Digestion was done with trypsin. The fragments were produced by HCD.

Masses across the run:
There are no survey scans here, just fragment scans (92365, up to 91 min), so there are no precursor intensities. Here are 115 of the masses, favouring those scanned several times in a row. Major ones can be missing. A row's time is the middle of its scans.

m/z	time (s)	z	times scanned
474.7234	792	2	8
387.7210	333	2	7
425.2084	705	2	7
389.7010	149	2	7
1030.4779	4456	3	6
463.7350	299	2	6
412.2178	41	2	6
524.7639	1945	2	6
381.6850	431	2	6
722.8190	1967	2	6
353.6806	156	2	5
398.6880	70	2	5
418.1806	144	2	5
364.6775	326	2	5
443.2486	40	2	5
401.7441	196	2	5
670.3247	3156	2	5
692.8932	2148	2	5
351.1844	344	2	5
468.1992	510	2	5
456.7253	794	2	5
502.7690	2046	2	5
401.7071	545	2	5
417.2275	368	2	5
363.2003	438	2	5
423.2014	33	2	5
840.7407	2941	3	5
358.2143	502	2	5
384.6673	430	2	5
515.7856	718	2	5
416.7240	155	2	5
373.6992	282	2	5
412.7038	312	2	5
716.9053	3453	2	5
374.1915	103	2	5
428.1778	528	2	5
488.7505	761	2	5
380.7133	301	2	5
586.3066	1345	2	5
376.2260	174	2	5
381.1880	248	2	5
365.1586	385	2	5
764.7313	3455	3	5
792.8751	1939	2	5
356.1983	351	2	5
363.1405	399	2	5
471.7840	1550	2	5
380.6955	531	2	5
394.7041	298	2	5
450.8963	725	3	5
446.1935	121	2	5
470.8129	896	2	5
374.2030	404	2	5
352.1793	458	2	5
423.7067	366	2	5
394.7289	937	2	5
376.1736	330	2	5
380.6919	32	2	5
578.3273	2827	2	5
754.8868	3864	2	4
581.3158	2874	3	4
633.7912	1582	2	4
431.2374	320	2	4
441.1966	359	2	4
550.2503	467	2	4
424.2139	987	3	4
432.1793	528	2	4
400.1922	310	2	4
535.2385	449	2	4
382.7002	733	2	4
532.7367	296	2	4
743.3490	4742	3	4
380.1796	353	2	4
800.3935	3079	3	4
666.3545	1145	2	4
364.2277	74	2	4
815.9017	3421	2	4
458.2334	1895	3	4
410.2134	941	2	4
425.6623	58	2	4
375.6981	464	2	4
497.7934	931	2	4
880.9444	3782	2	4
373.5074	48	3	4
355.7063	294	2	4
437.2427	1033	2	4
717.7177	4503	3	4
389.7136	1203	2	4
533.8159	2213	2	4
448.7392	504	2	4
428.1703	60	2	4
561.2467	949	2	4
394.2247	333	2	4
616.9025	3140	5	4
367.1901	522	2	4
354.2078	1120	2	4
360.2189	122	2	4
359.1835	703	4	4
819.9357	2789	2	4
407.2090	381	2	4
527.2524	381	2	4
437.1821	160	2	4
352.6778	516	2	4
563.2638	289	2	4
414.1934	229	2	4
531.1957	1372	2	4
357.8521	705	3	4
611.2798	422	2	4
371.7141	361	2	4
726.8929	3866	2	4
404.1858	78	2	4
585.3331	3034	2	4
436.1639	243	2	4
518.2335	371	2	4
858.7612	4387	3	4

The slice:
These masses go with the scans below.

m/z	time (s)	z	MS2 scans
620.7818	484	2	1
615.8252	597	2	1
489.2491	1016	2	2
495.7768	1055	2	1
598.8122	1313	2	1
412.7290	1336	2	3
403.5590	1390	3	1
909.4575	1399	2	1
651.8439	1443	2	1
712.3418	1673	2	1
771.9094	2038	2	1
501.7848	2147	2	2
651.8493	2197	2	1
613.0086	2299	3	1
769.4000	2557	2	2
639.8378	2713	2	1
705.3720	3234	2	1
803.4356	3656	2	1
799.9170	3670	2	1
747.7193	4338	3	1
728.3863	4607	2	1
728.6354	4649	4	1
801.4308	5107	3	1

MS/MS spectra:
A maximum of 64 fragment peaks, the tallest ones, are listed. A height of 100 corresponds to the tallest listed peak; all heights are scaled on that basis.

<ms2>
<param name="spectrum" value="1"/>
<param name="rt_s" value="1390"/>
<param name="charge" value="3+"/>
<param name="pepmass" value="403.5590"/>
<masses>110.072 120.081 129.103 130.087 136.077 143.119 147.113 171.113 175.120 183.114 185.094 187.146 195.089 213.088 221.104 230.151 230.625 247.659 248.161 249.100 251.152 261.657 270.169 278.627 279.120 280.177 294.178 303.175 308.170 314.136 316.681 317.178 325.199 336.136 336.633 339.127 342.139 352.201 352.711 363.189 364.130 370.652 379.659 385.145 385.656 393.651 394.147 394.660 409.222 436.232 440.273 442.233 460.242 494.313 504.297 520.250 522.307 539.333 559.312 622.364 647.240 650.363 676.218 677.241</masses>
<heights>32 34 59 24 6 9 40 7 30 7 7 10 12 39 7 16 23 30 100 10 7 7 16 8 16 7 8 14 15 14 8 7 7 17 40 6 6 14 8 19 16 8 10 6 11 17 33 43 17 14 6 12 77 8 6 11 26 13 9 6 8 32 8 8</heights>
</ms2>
ID: TLHGLQVPDTK, probability 0.99
Interpreted peaks: {"immonium H": 110.072, "y1-18": 129.103, "y1-17": 130.087, "internal-GL-28": 143.119, "y1": 147.113, "internal-GL": 171.113, "internal-PD-28": 185.094, "a2": 187.146, "internal-HG": 195.089, "internal-PD": 213.088, "y2-18": 230.151, "y4(2+)": 230.625, "y2": 248.161, "internal-LH": 251.152, "b5(2+)": 261.657, "internal-PDT": 314.136, "b6-18(2+)": 316.681, "b3": 352.201, "y3": 363.189, "b4": 409.222, "internal-HGLQ": 436.232, "y4-18": 442.233, "y4": 460.242, "a5": 494.313, "b5-18": 504.297, "b5": 522.307, "y5": 559.312, "b6": 650.363}

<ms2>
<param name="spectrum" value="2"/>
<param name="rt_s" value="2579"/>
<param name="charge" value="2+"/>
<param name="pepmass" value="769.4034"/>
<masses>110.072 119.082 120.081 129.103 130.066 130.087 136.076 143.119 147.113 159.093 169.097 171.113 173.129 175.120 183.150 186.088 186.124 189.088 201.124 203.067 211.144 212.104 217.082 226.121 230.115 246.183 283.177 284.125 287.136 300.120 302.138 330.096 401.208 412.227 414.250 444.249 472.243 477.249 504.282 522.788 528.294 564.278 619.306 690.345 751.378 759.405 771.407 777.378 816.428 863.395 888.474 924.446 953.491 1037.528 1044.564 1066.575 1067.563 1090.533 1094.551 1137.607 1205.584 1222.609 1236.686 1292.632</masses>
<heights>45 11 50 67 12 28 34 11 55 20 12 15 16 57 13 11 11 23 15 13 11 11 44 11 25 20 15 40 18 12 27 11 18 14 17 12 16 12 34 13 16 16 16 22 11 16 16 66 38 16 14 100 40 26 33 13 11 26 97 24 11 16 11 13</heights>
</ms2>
ID: DSVVALHGPTWEVK, probability 0.99
Interpreted peaks: {"immonium H": 110.072, "y1-18": 129.103, "y1-17": 130.087, "y1": 147.113, "immonium W": 159.093, "b2": 203.067, "y2": 246.183, "b3-18": 284.125, "b3": 302.138, "b4": 401.208, "a5": 444.249, "b5": 472.243, "y8(2+)": 477.249, "y6": 759.405, "y7": 816.428, "y8": 953.491, "y9": 1066.575, "y10": 1137.607, "y11": 1236.686, "b12": 1292.632}
Likely also present: SETQGLFSADSIER, 2+, precursor 770.37. Ions: y1 175.120, b2 217.082, y4 504.282, y5 619.306, y6 690.345, y7 777.378, y8 924.446, y9 1037.528, y10 1094.551, y11 1222.609

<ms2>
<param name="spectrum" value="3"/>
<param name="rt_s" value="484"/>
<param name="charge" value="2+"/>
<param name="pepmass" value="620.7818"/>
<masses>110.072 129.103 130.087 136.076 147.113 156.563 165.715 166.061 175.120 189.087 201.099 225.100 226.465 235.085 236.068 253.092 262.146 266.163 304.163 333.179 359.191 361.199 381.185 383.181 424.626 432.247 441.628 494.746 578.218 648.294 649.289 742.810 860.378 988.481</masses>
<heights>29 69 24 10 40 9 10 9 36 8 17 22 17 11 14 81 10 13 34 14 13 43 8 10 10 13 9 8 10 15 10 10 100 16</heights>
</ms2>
ID: DHKPDQTDER, probability 0.99
Interpreted peaks: {"immonium H": 110.072, "y1": 175.120, "a2": 225.100, "b2-18": 235.085, "b2": 253.092, "internal-HK": 266.163, "y2": 304.163, "b3": 381.185, "y8(2+)": 494.746, "y5": 648.294, "y7": 860.378, "y8": 988.481}

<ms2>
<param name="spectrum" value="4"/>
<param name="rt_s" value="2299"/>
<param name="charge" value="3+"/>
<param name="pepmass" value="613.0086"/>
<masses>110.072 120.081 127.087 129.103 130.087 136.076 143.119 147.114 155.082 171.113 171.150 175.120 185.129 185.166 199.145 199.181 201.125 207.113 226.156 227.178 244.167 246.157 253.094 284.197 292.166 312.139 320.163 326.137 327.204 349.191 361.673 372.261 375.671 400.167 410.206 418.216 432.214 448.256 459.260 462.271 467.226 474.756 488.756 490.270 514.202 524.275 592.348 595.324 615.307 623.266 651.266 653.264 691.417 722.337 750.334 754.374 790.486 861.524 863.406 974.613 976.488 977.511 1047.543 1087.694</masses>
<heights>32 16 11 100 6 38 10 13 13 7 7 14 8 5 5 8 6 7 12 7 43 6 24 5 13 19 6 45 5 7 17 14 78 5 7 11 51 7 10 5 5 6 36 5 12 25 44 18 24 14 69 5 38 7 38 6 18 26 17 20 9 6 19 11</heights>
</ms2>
ID: DHFNHVILAVVGYKPK, probability 0.99
Interpreted peaks: {"immonium H": 110.072, "immonium F": 120.081, "y1-18": 129.103, "y1-17": 130.087, "immonium Y": 136.076, "internal-AV-28": 143.119, "y1": 147.114, "internal-AV": 171.113, "internal-VV-28": 171.150, "internal-LA": 185.129, "internal-VV": 199.145, "internal-IL-28": 199.181, "y2-18": 226.156, "internal-IL": 227.178, "y2": 244.167, "b2": 253.094, "internal-LAV": 284.197, "internal-YK": 292.166, "internal-VGY": 320.163, "b5(2+)": 326.137, "internal-AVVG": 327.204, "internal-GYK": 349.191, "y3": 372.261, "b6(2+)": 375.671, "b3": 400.167, "b7(2+)": 432.214, "internal-VGYK": 448.256, "b8(2+)": 488.756, "b4": 514.202, "b9(2+)": 524.275, "y5": 592.348, "b5": 651.266, "y6": 691.417, "a6": 722.337, "b6": 750.334, "y7": 790.486, "y8": 861.524, "y9": 974.613, "b9": 1047.543, "y10": 1087.694}

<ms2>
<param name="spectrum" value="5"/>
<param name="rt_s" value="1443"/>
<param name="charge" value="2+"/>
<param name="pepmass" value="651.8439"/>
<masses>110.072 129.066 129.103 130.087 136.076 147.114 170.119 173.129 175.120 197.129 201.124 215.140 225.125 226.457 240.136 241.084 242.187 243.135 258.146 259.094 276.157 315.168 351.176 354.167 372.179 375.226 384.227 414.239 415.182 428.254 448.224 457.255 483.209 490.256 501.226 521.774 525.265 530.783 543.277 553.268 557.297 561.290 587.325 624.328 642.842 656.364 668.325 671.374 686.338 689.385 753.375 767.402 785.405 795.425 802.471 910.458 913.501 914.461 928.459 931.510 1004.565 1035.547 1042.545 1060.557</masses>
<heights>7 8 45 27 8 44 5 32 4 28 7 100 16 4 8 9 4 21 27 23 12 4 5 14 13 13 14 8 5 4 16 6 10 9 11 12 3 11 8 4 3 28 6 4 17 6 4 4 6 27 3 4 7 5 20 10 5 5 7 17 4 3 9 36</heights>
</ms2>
ID: EIEELKADVEK, probability 0.99
Interpreted peaks: {"y1-18": 129.103, "y1-17": 130.087, "y1": 147.114, "a2": 215.140, "b2-18": 225.125, "internal-EE-18": 241.084, "internal-LK": 242.187, "b2": 243.135, "y2-18": 258.146, "internal-EE": 259.094, "y2": 276.157, "internal-KAD": 315.168, "b3-18": 354.167, "b3": 372.179, "y3": 375.226, "internal-KADV": 414.239, "internal-ADVE": 415.182, "internal-LKAD": 428.254, "y8-18(2+)": 457.255, "b4-18": 483.209, "y4": 490.256, "b4": 501.226, "y9-18(2+)": 521.774, "y9(2+)": 530.783, "y5-18": 543.277, "y5": 561.290, "y10(2+)": 587.325, "precursor-18(2+)": 642.842, "y6-18": 671.374, "y6": 689.385, "b7-18": 795.425, "y7": 802.471, "b8-18": 910.458, "y8-18": 913.501, "b8": 928.459, "y8": 931.510, "y9-18": 1042.545, "y9": 1060.557}

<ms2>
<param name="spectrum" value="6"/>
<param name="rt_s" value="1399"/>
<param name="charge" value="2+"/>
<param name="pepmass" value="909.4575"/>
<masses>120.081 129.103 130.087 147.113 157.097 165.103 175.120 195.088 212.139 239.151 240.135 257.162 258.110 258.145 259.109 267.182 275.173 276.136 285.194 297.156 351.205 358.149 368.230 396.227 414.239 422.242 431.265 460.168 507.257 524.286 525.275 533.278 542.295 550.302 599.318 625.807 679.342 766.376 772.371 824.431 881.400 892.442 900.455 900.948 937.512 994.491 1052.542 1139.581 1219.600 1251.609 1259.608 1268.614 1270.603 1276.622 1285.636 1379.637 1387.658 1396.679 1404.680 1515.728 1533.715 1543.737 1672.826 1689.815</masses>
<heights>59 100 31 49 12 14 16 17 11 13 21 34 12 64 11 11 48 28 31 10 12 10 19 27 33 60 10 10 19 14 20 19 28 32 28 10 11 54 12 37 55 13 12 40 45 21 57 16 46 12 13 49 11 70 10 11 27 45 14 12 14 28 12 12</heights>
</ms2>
ID: KGVEQGPQIDSEQFQK, probability 0.99
Interpreted peaks: {"immonium F": 120.081, "y1-18": 129.103, "y1-17": 130.087, "y1": 147.113, "internal-GV": 157.097, "y2-18": 257.162, "internal-EQ": 258.110, "y2-17": 258.145, "b3-18": 267.182, "y2": 275.173, "internal-QF": 276.136, "b3": 285.194, "b4-18": 396.227, "b4": 414.239, "y3": 422.242, "internal-DSEQ": 460.168, "b5-18": 524.286, "b5-17": 525.275, "y4-17": 533.278, "b5": 542.295, "y4": 550.302, "b6": 599.318, "b12-18(2+)": 625.807, "y5": 679.342, "y6": 766.376, "b14(2+)": 772.371, "b8": 824.431, "y7": 881.400, "precursor-18(2+)": 900.455, "precursor-17(2+)": 900.948, "b9": 937.512, "y8": 994.491, "b10": 1052.542, "b11": 1139.581, "y10": 1219.600, "y11-17": 1259.608, "b12": 1268.614, "y11": 1276.622, "b13-17": 1379.637, "y12-17": 1387.658, "b13": 1396.679, "y12": 1404.680, "y13-18": 1515.728, "y13": 1533.715, "b14": 1543.737, "y15": 1689.815}

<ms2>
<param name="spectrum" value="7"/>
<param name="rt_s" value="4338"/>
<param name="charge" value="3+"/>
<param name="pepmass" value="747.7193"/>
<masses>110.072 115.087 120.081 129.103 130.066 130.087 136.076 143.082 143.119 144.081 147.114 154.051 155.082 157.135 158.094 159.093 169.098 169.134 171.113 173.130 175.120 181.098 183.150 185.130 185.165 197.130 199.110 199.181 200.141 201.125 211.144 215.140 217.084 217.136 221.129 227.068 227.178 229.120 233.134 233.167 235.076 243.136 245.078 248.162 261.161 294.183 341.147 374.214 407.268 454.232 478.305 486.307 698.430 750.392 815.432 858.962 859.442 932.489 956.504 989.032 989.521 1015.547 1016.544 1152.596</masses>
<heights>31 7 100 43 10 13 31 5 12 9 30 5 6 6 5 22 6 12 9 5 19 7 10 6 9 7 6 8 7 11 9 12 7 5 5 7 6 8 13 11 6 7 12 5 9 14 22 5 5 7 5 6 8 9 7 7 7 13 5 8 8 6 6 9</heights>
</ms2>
ID: EDFGSIDILVHSLANGPEVTK, probability 0.90
Interpreted peaks: {"immonium H": 110.072, "immonium F": 120.081, "y1-18": 129.103, "y1-17": 130.087, "y1": 147.114, "a2": 217.084, "b2-18": 227.068, "b2": 245.078, "y2": 248.162, "y8": 815.432, "y10": 1015.547, "y10+i": 1016.544}

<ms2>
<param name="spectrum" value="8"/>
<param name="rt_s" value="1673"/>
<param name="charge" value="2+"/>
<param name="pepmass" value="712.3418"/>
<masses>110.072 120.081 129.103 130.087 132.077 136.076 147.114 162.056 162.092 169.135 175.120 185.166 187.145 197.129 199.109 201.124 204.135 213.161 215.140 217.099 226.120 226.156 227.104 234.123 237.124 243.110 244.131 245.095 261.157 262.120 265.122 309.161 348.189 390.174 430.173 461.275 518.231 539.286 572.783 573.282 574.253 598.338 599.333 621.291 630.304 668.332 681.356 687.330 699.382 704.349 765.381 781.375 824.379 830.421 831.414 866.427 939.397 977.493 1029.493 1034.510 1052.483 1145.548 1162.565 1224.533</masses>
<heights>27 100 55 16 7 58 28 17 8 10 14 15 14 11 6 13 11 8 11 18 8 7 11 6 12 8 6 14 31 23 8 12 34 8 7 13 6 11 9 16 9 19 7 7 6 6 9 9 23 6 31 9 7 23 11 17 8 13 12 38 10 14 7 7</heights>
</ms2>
ID: FNQGFMTHISGGK, probability 0.99
Interpreted peaks: {"immonium H": 110.072, "immonium F": 120.081, "y1-18": 129.103, "y1-17": 130.087, "y1": 147.114, "internal-IS": 201.124, "y2": 204.135, "a2": 234.123, "internal-NQ": 243.110, "y3-17": 244.131, "b2-17": 245.095, "y3": 261.157, "b2": 262.120, "y4": 348.189, "b4-17": 430.173, "y5": 461.275, "y11-18(2+)": 572.783, "y11-17(2+)": 573.282, "y6": 598.338, "y12-17(2+)": 630.304, "y7": 699.382, "y8": 830.421, "y9": 977.493, "y10": 1034.510, "y11-17": 1145.548, "y11": 1162.565}

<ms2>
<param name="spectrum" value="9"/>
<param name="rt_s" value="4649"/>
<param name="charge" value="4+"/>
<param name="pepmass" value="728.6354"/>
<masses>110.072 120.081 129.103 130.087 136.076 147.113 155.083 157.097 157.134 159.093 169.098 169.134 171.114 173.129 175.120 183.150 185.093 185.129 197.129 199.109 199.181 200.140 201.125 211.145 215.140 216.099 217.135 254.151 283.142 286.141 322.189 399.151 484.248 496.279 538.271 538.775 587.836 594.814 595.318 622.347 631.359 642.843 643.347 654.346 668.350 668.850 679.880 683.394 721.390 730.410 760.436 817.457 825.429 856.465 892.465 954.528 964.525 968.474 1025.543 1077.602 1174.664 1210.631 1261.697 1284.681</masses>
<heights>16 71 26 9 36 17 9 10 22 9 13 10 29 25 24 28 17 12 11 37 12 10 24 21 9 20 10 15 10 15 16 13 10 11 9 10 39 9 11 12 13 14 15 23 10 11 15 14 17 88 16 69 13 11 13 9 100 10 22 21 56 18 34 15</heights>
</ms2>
ID: SQLTELITGLGSQDLAPMSLGLSHSLSR, probability 0.45
Interpreted peaks: {"immonium H": 110.072, "y1": 175.120, "b2": 216.099, "y12(2+)": 642.843, "y12(2+)+i": 643.347, "b6-18": 654.346, "y6-18": 668.350, "y8": 856.465, "y12": 1284.681}

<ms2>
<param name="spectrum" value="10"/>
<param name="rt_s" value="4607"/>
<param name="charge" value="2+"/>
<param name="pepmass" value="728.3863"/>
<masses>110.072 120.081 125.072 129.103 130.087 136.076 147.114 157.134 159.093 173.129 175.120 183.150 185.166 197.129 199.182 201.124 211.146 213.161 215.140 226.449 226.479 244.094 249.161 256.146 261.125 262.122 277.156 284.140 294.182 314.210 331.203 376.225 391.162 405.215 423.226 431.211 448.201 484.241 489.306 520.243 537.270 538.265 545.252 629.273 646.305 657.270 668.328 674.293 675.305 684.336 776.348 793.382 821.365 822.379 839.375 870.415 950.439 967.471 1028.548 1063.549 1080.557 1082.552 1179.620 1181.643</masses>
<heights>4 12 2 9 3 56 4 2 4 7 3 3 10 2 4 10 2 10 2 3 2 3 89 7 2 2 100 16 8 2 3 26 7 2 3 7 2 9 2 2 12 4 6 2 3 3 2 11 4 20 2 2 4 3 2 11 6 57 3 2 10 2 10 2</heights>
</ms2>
ID: YIVLPWFNEFK, probability 0.50; YIVIPWFNEFK, probability 0.50
The I/L forms fit the peaks equally well.
Interpreted peaks for the leading candidate: {"immonium F": 120.081, "y1-18": 129.103, "y1-17": 130.087, "immonium Y": 136.076, "y1": 147.114, "immonium W": 159.093, "internal-LP-28": 183.150, "internal-IV-28": 185.166, "internal-LP": 211.146, "internal-IV": 213.161, "internal-NE": 244.094, "a2": 249.161, "internal-PW-28": 256.146, "internal-FN": 262.122, "b2": 277.156, "internal-PW": 284.140, "y2": 294.182, "b3": 376.225, "internal-FNE": 391.162, "y3-18": 405.215, "y3": 423.226, "internal-PWF": 431.211, "internal-WFN": 448.201, "y7(2+)": 484.241, "b4": 489.306, "y4-17": 520.243, "y4": 537.270, "internal-PWFN": 545.252, "internal-PWFNE": 674.293, "y5": 684.336, "internal-PWFNEF": 821.365, "y6": 870.415, "y7-17": 950.439, "y7": 967.471, "y8": 1080.557, "y9": 1179.620}

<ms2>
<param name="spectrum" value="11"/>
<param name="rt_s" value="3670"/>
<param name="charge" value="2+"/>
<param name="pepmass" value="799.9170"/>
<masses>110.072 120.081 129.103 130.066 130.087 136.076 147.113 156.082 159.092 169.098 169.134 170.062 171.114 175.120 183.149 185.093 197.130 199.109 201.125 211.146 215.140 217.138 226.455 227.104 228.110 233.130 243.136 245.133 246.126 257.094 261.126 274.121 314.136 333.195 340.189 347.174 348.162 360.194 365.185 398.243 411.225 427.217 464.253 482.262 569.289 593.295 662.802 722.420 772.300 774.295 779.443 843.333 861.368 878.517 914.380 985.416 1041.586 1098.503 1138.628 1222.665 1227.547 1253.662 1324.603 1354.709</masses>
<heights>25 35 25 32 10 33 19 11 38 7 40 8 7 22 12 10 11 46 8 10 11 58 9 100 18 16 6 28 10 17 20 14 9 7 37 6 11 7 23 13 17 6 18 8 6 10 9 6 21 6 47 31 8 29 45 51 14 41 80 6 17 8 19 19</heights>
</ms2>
ID: IMTDPYVGSLTFVR, probability 0.99
Interpreted peaks: {"immonium F": 120.081, "immonium Y": 136.076, "y1": 175.120, "a2": 217.138, "b2": 245.133, "internal-TDP": 314.136, "internal-PYV": 360.194, "y6": 722.420, "y7": 779.443, "y8": 878.517, "y9": 1041.586, "y10": 1138.628, "y11": 1253.662, "y12": 1354.709}

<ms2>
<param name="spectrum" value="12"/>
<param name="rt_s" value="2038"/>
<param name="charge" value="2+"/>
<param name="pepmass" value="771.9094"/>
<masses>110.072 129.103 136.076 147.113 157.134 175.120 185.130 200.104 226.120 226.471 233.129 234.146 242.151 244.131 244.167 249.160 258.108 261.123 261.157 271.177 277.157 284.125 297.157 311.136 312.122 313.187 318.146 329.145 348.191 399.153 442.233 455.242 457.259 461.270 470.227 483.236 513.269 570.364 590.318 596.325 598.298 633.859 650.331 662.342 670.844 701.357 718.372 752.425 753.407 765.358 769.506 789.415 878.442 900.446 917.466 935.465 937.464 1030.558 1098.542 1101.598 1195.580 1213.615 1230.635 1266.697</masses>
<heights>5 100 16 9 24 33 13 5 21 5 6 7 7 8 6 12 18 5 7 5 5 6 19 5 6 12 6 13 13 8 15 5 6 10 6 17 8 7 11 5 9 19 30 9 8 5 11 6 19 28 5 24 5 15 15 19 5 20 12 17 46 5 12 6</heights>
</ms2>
ID: ALQEALQAQELNSK, probability 0.99
Interpreted peaks: {"y1-18": 129.103, "y1": 147.113, "a2": 157.134, "b2": 185.130, "y2": 234.146, "internal-QEA-18": 311.136, "b3": 313.187, "internal-QEA": 329.145, "y3": 348.191, "b4": 442.233, "y4": 461.270, "b5": 513.269, "y5": 590.318, "y12-18(2+)": 670.844, "y6-17": 701.357, "y6": 718.372, "y7": 789.415, "y8-17": 900.446, "y8": 917.466, "y9": 1030.558, "y10": 1101.598, "y11-17": 1213.615, "y11": 1230.635}

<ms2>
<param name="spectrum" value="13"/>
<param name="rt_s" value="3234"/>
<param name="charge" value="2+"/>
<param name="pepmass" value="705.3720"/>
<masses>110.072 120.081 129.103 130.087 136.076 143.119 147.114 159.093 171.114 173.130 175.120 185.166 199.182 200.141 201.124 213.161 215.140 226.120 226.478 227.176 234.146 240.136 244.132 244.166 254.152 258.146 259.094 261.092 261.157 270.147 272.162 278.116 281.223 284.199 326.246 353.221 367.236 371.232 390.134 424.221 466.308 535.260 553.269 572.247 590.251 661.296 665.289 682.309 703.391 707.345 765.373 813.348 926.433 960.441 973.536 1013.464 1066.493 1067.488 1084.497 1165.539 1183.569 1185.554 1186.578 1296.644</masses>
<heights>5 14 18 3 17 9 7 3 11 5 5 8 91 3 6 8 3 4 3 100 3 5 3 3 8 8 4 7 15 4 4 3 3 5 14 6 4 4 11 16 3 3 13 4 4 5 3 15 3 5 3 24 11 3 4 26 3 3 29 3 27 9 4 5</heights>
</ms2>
ID: ILIGSIMEEYNK, probability 0.98
Interpreted peaks: {"y1-18": 129.103, "y1-17": 130.087, "immonium Y": 136.076, "internal-IG-28": 143.119, "y1": 147.114, "internal-IG": 171.114, "internal-SI-28": 173.130, "a2": 199.182, "internal-SI": 201.124, "b2": 227.176, "internal-IGS-18": 240.136, "y2-17": 244.132, "internal-IGS": 258.146, "internal-EE": 259.094, "internal-ME": 261.092, "y2": 261.157, "internal-YN": 278.116, "internal-LIG": 284.199, "internal-LIGS": 371.232, "internal-MEE": 390.134, "y3": 424.221, "b5-18": 466.308, "y4-18": 535.260, "y4": 553.269, "y5-17": 665.289, "y5": 682.309, "y6": 813.348, "y7": 926.433, "y8": 1013.464, "y10": 1183.569, "y11": 1296.644}

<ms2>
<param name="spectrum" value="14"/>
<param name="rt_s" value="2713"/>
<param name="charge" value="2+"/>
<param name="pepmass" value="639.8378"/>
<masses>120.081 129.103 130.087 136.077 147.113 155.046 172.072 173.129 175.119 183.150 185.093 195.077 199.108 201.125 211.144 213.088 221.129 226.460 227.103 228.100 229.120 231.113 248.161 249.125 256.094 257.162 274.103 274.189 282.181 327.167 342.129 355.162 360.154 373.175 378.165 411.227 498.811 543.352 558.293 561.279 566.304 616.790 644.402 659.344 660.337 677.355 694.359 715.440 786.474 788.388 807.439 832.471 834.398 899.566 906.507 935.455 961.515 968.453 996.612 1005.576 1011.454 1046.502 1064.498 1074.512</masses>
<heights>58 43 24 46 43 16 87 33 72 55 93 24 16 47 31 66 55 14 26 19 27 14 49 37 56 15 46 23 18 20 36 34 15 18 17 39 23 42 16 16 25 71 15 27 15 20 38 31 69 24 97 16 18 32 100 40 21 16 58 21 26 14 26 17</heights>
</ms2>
ID: DGTVVLQYEVR, probability 0.99
Interpreted peaks: {"immonium Y": 136.077, "b2-18": 155.046, "y1": 175.119, "b3-18": 256.094, "y2-17": 257.162, "b3": 274.103, "y2": 274.189, "b4-18": 355.162, "b4": 373.175, "y5": 694.359, "y6": 807.439, "y7": 906.507, "y8": 1005.576}

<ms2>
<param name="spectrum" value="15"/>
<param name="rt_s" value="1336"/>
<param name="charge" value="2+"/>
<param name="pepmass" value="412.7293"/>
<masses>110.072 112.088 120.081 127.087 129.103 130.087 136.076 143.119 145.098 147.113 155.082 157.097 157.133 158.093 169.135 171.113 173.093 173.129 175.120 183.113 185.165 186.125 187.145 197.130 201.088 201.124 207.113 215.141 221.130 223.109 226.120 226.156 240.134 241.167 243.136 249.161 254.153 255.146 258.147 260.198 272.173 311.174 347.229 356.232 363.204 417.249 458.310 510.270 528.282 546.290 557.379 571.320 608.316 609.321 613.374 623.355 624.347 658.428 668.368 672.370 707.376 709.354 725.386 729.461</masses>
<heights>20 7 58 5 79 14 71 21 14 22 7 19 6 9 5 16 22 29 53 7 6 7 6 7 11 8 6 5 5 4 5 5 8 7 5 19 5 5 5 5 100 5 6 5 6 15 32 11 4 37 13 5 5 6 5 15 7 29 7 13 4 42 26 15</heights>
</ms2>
ID: VGSSFSIK, probability 0.75
Interpreted peaks: {"immonium F": 120.081, "a2": 129.103, "y1-17": 130.087, "y1": 147.113, "b2": 157.097, "b3-18": 226.120, "y2": 260.198, "y3": 347.229, "y6": 668.368, "y7-18": 707.376, "y7": 725.386}

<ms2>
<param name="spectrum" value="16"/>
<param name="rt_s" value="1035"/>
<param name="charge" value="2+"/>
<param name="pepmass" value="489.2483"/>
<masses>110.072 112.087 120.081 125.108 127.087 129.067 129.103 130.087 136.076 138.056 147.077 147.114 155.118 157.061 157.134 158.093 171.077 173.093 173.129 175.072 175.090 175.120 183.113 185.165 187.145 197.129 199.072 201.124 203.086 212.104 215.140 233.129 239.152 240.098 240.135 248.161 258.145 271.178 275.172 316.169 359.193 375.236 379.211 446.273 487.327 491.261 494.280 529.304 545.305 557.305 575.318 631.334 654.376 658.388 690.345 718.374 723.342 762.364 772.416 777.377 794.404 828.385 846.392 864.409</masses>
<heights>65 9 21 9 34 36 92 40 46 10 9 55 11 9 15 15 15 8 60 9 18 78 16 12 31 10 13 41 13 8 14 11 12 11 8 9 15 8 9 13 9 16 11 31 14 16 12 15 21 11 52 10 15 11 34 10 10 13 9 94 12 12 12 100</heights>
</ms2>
ID: LSSDEASLR, probability 0.99
Interpreted peaks: {"immonium R-17": 112.087, "y1-17": 158.093, "a2": 173.129, "y1": 175.120, "b2-18": 183.113, "b2": 201.124, "y2-17": 271.178, "y3": 375.236, "y4": 446.273, "y5-18": 557.305, "y5": 575.318, "y6": 690.345, "y7": 777.377, "y8-18": 846.392, "y8": 864.409}

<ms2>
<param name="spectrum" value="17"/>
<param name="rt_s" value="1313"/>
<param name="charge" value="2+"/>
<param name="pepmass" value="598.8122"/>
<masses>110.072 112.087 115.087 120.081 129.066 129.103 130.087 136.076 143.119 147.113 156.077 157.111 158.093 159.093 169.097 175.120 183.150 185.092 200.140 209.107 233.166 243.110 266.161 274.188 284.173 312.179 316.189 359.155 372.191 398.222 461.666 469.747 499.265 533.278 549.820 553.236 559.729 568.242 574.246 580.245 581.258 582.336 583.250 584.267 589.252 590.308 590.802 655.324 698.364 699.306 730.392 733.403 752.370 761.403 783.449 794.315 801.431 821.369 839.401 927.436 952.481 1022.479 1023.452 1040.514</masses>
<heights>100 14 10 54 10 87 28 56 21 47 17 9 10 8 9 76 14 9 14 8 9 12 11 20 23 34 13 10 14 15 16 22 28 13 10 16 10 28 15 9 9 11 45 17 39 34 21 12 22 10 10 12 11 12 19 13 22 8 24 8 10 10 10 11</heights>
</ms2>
ID: RINDVYFNR, probability 0.75
Interpreted peaks: {"immonium R-17": 112.087, "immonium F": 120.081, "immonium Y": 136.076, "y1-17": 158.093, "y1": 175.120, "b4": 499.265, "y5": 698.364, "a6": 733.403, "b6": 761.403, "y7": 927.436, "y8": 1040.514}

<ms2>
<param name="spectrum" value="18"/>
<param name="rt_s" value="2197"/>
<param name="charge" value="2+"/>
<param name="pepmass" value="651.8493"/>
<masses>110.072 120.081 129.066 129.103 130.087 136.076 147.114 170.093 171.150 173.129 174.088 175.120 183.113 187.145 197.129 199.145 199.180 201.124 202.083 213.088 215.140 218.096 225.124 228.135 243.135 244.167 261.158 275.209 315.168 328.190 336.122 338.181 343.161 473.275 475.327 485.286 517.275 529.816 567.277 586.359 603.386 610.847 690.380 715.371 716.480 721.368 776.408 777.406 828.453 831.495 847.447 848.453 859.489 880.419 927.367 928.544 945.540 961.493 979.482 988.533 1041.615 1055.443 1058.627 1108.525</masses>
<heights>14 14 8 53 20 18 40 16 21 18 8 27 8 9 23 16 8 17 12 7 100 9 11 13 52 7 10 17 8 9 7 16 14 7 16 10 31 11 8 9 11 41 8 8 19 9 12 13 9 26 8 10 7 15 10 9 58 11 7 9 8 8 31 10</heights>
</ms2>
ID: NSLEEASVLVNK, probability 0.90
Interpreted peaks: {"y1-18": 129.103, "y1-17": 130.087, "y1": 147.114, "a2": 174.088, "b2": 202.083, "y2": 261.158, "b3": 315.168, "y8": 859.489, "y9": 988.533}
Likely also present: ELLNDLQSLKK, 2+, precursor 650.88. Ions: b2 243.135, y2 275.209, y4 475.327, y5 603.386, y7 831.495, y8 945.540, y9 1058.627

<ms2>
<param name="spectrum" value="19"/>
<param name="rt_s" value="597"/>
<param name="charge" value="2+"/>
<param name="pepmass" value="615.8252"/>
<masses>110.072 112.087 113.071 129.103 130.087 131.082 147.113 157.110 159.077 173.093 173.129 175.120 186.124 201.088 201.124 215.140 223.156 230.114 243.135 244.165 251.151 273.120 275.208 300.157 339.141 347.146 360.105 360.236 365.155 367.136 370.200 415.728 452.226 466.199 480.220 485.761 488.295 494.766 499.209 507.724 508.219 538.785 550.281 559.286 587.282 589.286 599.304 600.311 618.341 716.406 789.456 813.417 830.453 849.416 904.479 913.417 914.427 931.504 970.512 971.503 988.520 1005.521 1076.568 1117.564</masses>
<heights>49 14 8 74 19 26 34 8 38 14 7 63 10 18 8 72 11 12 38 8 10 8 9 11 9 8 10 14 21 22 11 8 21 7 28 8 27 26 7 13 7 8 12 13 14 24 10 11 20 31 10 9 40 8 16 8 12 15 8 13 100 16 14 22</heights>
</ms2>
ID: LEGTNVEQGKR, probability 0.99
Interpreted peaks: {"immonium R-17": 112.087, "internal-GT-28": 131.082, "y1-18": 157.110, "internal-GT": 159.077, "y1": 175.120, "internal-GK": 186.124, "a2": 215.140, "b2": 243.135, "internal-GTN": 273.120, "b3": 300.157, "y3": 360.236, "y7(2+)": 415.728, "y9-18(2+)": 485.761, "y4": 488.295, "y9(2+)": 494.766, "y10-18(2+)": 550.281, "y10(2+)": 559.286, "y5-17": 600.311, "y6": 716.406, "y7-17": 813.417, "y7": 830.453, "y8": 931.504, "y9-18": 970.512, "y9-17": 971.503, "y9": 988.520, "y10": 1117.564}

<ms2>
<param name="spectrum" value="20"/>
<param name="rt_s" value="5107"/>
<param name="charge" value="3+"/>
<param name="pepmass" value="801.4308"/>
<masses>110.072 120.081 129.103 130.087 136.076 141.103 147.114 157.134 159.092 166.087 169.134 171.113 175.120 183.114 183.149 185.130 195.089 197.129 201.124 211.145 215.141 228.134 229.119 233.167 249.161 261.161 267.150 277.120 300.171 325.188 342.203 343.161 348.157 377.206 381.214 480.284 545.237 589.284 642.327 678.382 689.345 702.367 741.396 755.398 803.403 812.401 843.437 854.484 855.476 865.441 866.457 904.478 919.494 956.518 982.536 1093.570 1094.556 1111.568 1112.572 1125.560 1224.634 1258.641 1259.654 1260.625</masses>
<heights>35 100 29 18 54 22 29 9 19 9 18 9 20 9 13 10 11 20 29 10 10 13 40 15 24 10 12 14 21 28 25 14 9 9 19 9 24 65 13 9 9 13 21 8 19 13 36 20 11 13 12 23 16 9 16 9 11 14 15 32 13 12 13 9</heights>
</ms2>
ID: IWVDQVLPVQVGSDSWLVSFK, probability 0.90
Interpreted peaks: {"immonium F": 120.081, "y1-18": 129.103, "y1-17": 130.087, "y1": 147.114, "immonium W": 159.092, "b2": 300.171, "internal-PVQ": 325.188, "internal-VDQ": 343.161, "y3": 381.214, "y4": 480.284, "b5": 642.327, "b6": 741.396, "b7": 854.484, "y10": 1125.560, "y11": 1224.634}

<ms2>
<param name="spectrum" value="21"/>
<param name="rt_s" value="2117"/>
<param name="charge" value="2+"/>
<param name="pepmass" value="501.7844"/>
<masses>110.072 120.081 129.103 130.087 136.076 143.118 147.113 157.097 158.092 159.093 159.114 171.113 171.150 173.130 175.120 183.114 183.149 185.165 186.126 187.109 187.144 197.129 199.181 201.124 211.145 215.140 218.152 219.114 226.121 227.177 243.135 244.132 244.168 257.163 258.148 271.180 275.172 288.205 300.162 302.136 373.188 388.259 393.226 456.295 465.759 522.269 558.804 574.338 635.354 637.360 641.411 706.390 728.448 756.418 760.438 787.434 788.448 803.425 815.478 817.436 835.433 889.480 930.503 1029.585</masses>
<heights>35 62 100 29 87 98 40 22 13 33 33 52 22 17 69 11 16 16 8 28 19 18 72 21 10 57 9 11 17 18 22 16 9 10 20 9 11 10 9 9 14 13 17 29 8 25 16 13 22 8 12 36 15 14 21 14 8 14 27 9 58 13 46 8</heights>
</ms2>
ID: IESVWLQK, probability 0.90
Interpreted peaks: {"y1-18": 129.103, "y1-17": 130.087, "y1": 147.113, "immonium W": 159.093, "a2": 215.140, "b2": 243.135, "y2-18": 257.163, "y2-17": 258.148, "y2": 275.172, "y3": 388.259, "y4": 574.338, "y6": 760.438, "y7": 889.480}
Likely also present: IIGVSVDSSGKPALR, 3+, precursor 500.29. Ions: y1 175.120, b2 227.177, y2 288.205, y4 456.295, y6 641.411, y7 728.448, y8 815.478, y9 930.503

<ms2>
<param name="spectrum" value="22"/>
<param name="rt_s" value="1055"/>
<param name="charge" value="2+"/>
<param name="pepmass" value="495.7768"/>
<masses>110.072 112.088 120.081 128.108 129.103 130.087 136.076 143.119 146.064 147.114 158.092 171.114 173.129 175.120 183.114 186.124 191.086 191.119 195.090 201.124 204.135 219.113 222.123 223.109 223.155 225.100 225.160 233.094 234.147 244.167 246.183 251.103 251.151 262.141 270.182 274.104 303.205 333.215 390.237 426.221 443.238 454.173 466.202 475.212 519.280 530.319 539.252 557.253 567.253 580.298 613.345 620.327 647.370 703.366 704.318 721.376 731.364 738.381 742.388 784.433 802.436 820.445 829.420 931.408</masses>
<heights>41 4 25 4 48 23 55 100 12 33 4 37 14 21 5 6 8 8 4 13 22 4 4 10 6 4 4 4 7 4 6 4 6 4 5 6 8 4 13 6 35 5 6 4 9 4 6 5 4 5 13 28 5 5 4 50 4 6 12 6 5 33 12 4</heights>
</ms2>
ID: GIVTTEGSVK, probability 0.99
Interpreted peaks: {"y1-18": 129.103, "y1-17": 130.087, "a2": 143.119, "y1": 147.114, "b2": 171.114, "internal-VT-28": 173.129, "internal-VT-18": 183.114, "internal-VT": 201.124, "y2": 246.183, "b3": 270.182, "internal-EGS": 274.104, "y3": 333.215, "y4": 390.237, "y5": 519.280, "y6": 620.327, "y7-18": 703.366, "y7": 721.376, "y8-18": 802.436, "y8": 820.445}
Likely also present: YSEGIPGNR, 2+, precursor 496.74. Ions: y1 175.120, b2 251.103, y4 443.238, y6 613.345, y7 742.388, y8 829.420

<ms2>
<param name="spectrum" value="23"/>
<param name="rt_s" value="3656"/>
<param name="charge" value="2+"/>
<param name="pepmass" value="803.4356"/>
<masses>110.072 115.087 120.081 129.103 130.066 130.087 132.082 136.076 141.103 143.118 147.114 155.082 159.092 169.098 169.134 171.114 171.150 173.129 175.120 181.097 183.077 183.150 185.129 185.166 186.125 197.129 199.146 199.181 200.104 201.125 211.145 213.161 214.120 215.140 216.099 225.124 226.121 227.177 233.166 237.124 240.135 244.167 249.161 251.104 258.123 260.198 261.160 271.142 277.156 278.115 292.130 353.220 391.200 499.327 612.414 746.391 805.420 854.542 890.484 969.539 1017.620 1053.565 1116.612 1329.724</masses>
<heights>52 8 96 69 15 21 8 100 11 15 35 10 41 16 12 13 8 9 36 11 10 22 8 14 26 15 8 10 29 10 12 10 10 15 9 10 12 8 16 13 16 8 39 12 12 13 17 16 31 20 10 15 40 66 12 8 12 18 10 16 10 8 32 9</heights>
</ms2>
ID: IYNVFDNQLPAALK, probability 0.99
Interpreted peaks: {"immonium F": 120.081, "y1-18": 129.103, "y1-17": 130.087, "immonium Y": 136.076, "y1": 147.114, "internal-PAA": 240.135, "a2": 249.161, "y2": 260.198, "b2": 277.156, "internal-LPAA": 353.220, "b3": 391.200, "y5": 499.327, "y6": 612.414, "y9": 969.539, "y10": 1116.612, "y12": 1329.724}

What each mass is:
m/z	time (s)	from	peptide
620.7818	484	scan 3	DHKPDQTDER
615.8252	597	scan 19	LEGTNVEQGKR
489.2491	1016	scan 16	LSSDEASLR
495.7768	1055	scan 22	GIVTTEGSVK
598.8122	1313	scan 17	RINDVYFNR (uncertain)
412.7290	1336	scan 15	VGSSFSIK (uncertain)
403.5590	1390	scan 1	TLHGLQVPDTK
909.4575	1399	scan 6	KGVEQGPQIDSEQFQK
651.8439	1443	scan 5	EIEELKADVEK
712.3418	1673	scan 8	FNQGFMTHISGGK
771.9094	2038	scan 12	ALQEALQAQELNSK
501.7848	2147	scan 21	IESVWLQK
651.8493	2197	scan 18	NSLEEASVLVNK
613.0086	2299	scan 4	DHFNHVILAVVGYKPK
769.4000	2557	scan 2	DSVVALHGPTWEVK
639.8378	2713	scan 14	DGTVVLQYEVR
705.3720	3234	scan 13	ILIGSIMEEYNK
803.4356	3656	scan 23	IYNVFDNQLPAALK
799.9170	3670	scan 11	IMTDPYVGSLTFVR
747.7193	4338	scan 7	EDFGSIDILVHSLANGPEVTK
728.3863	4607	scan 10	YIVLPWFNEFK (I or L uncertain)
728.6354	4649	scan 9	SQLTELITGLGSQDLAPMSLGLSHSLSR (only a guess)
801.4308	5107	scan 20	IWVDQVLPVQVGSDSWLVSFK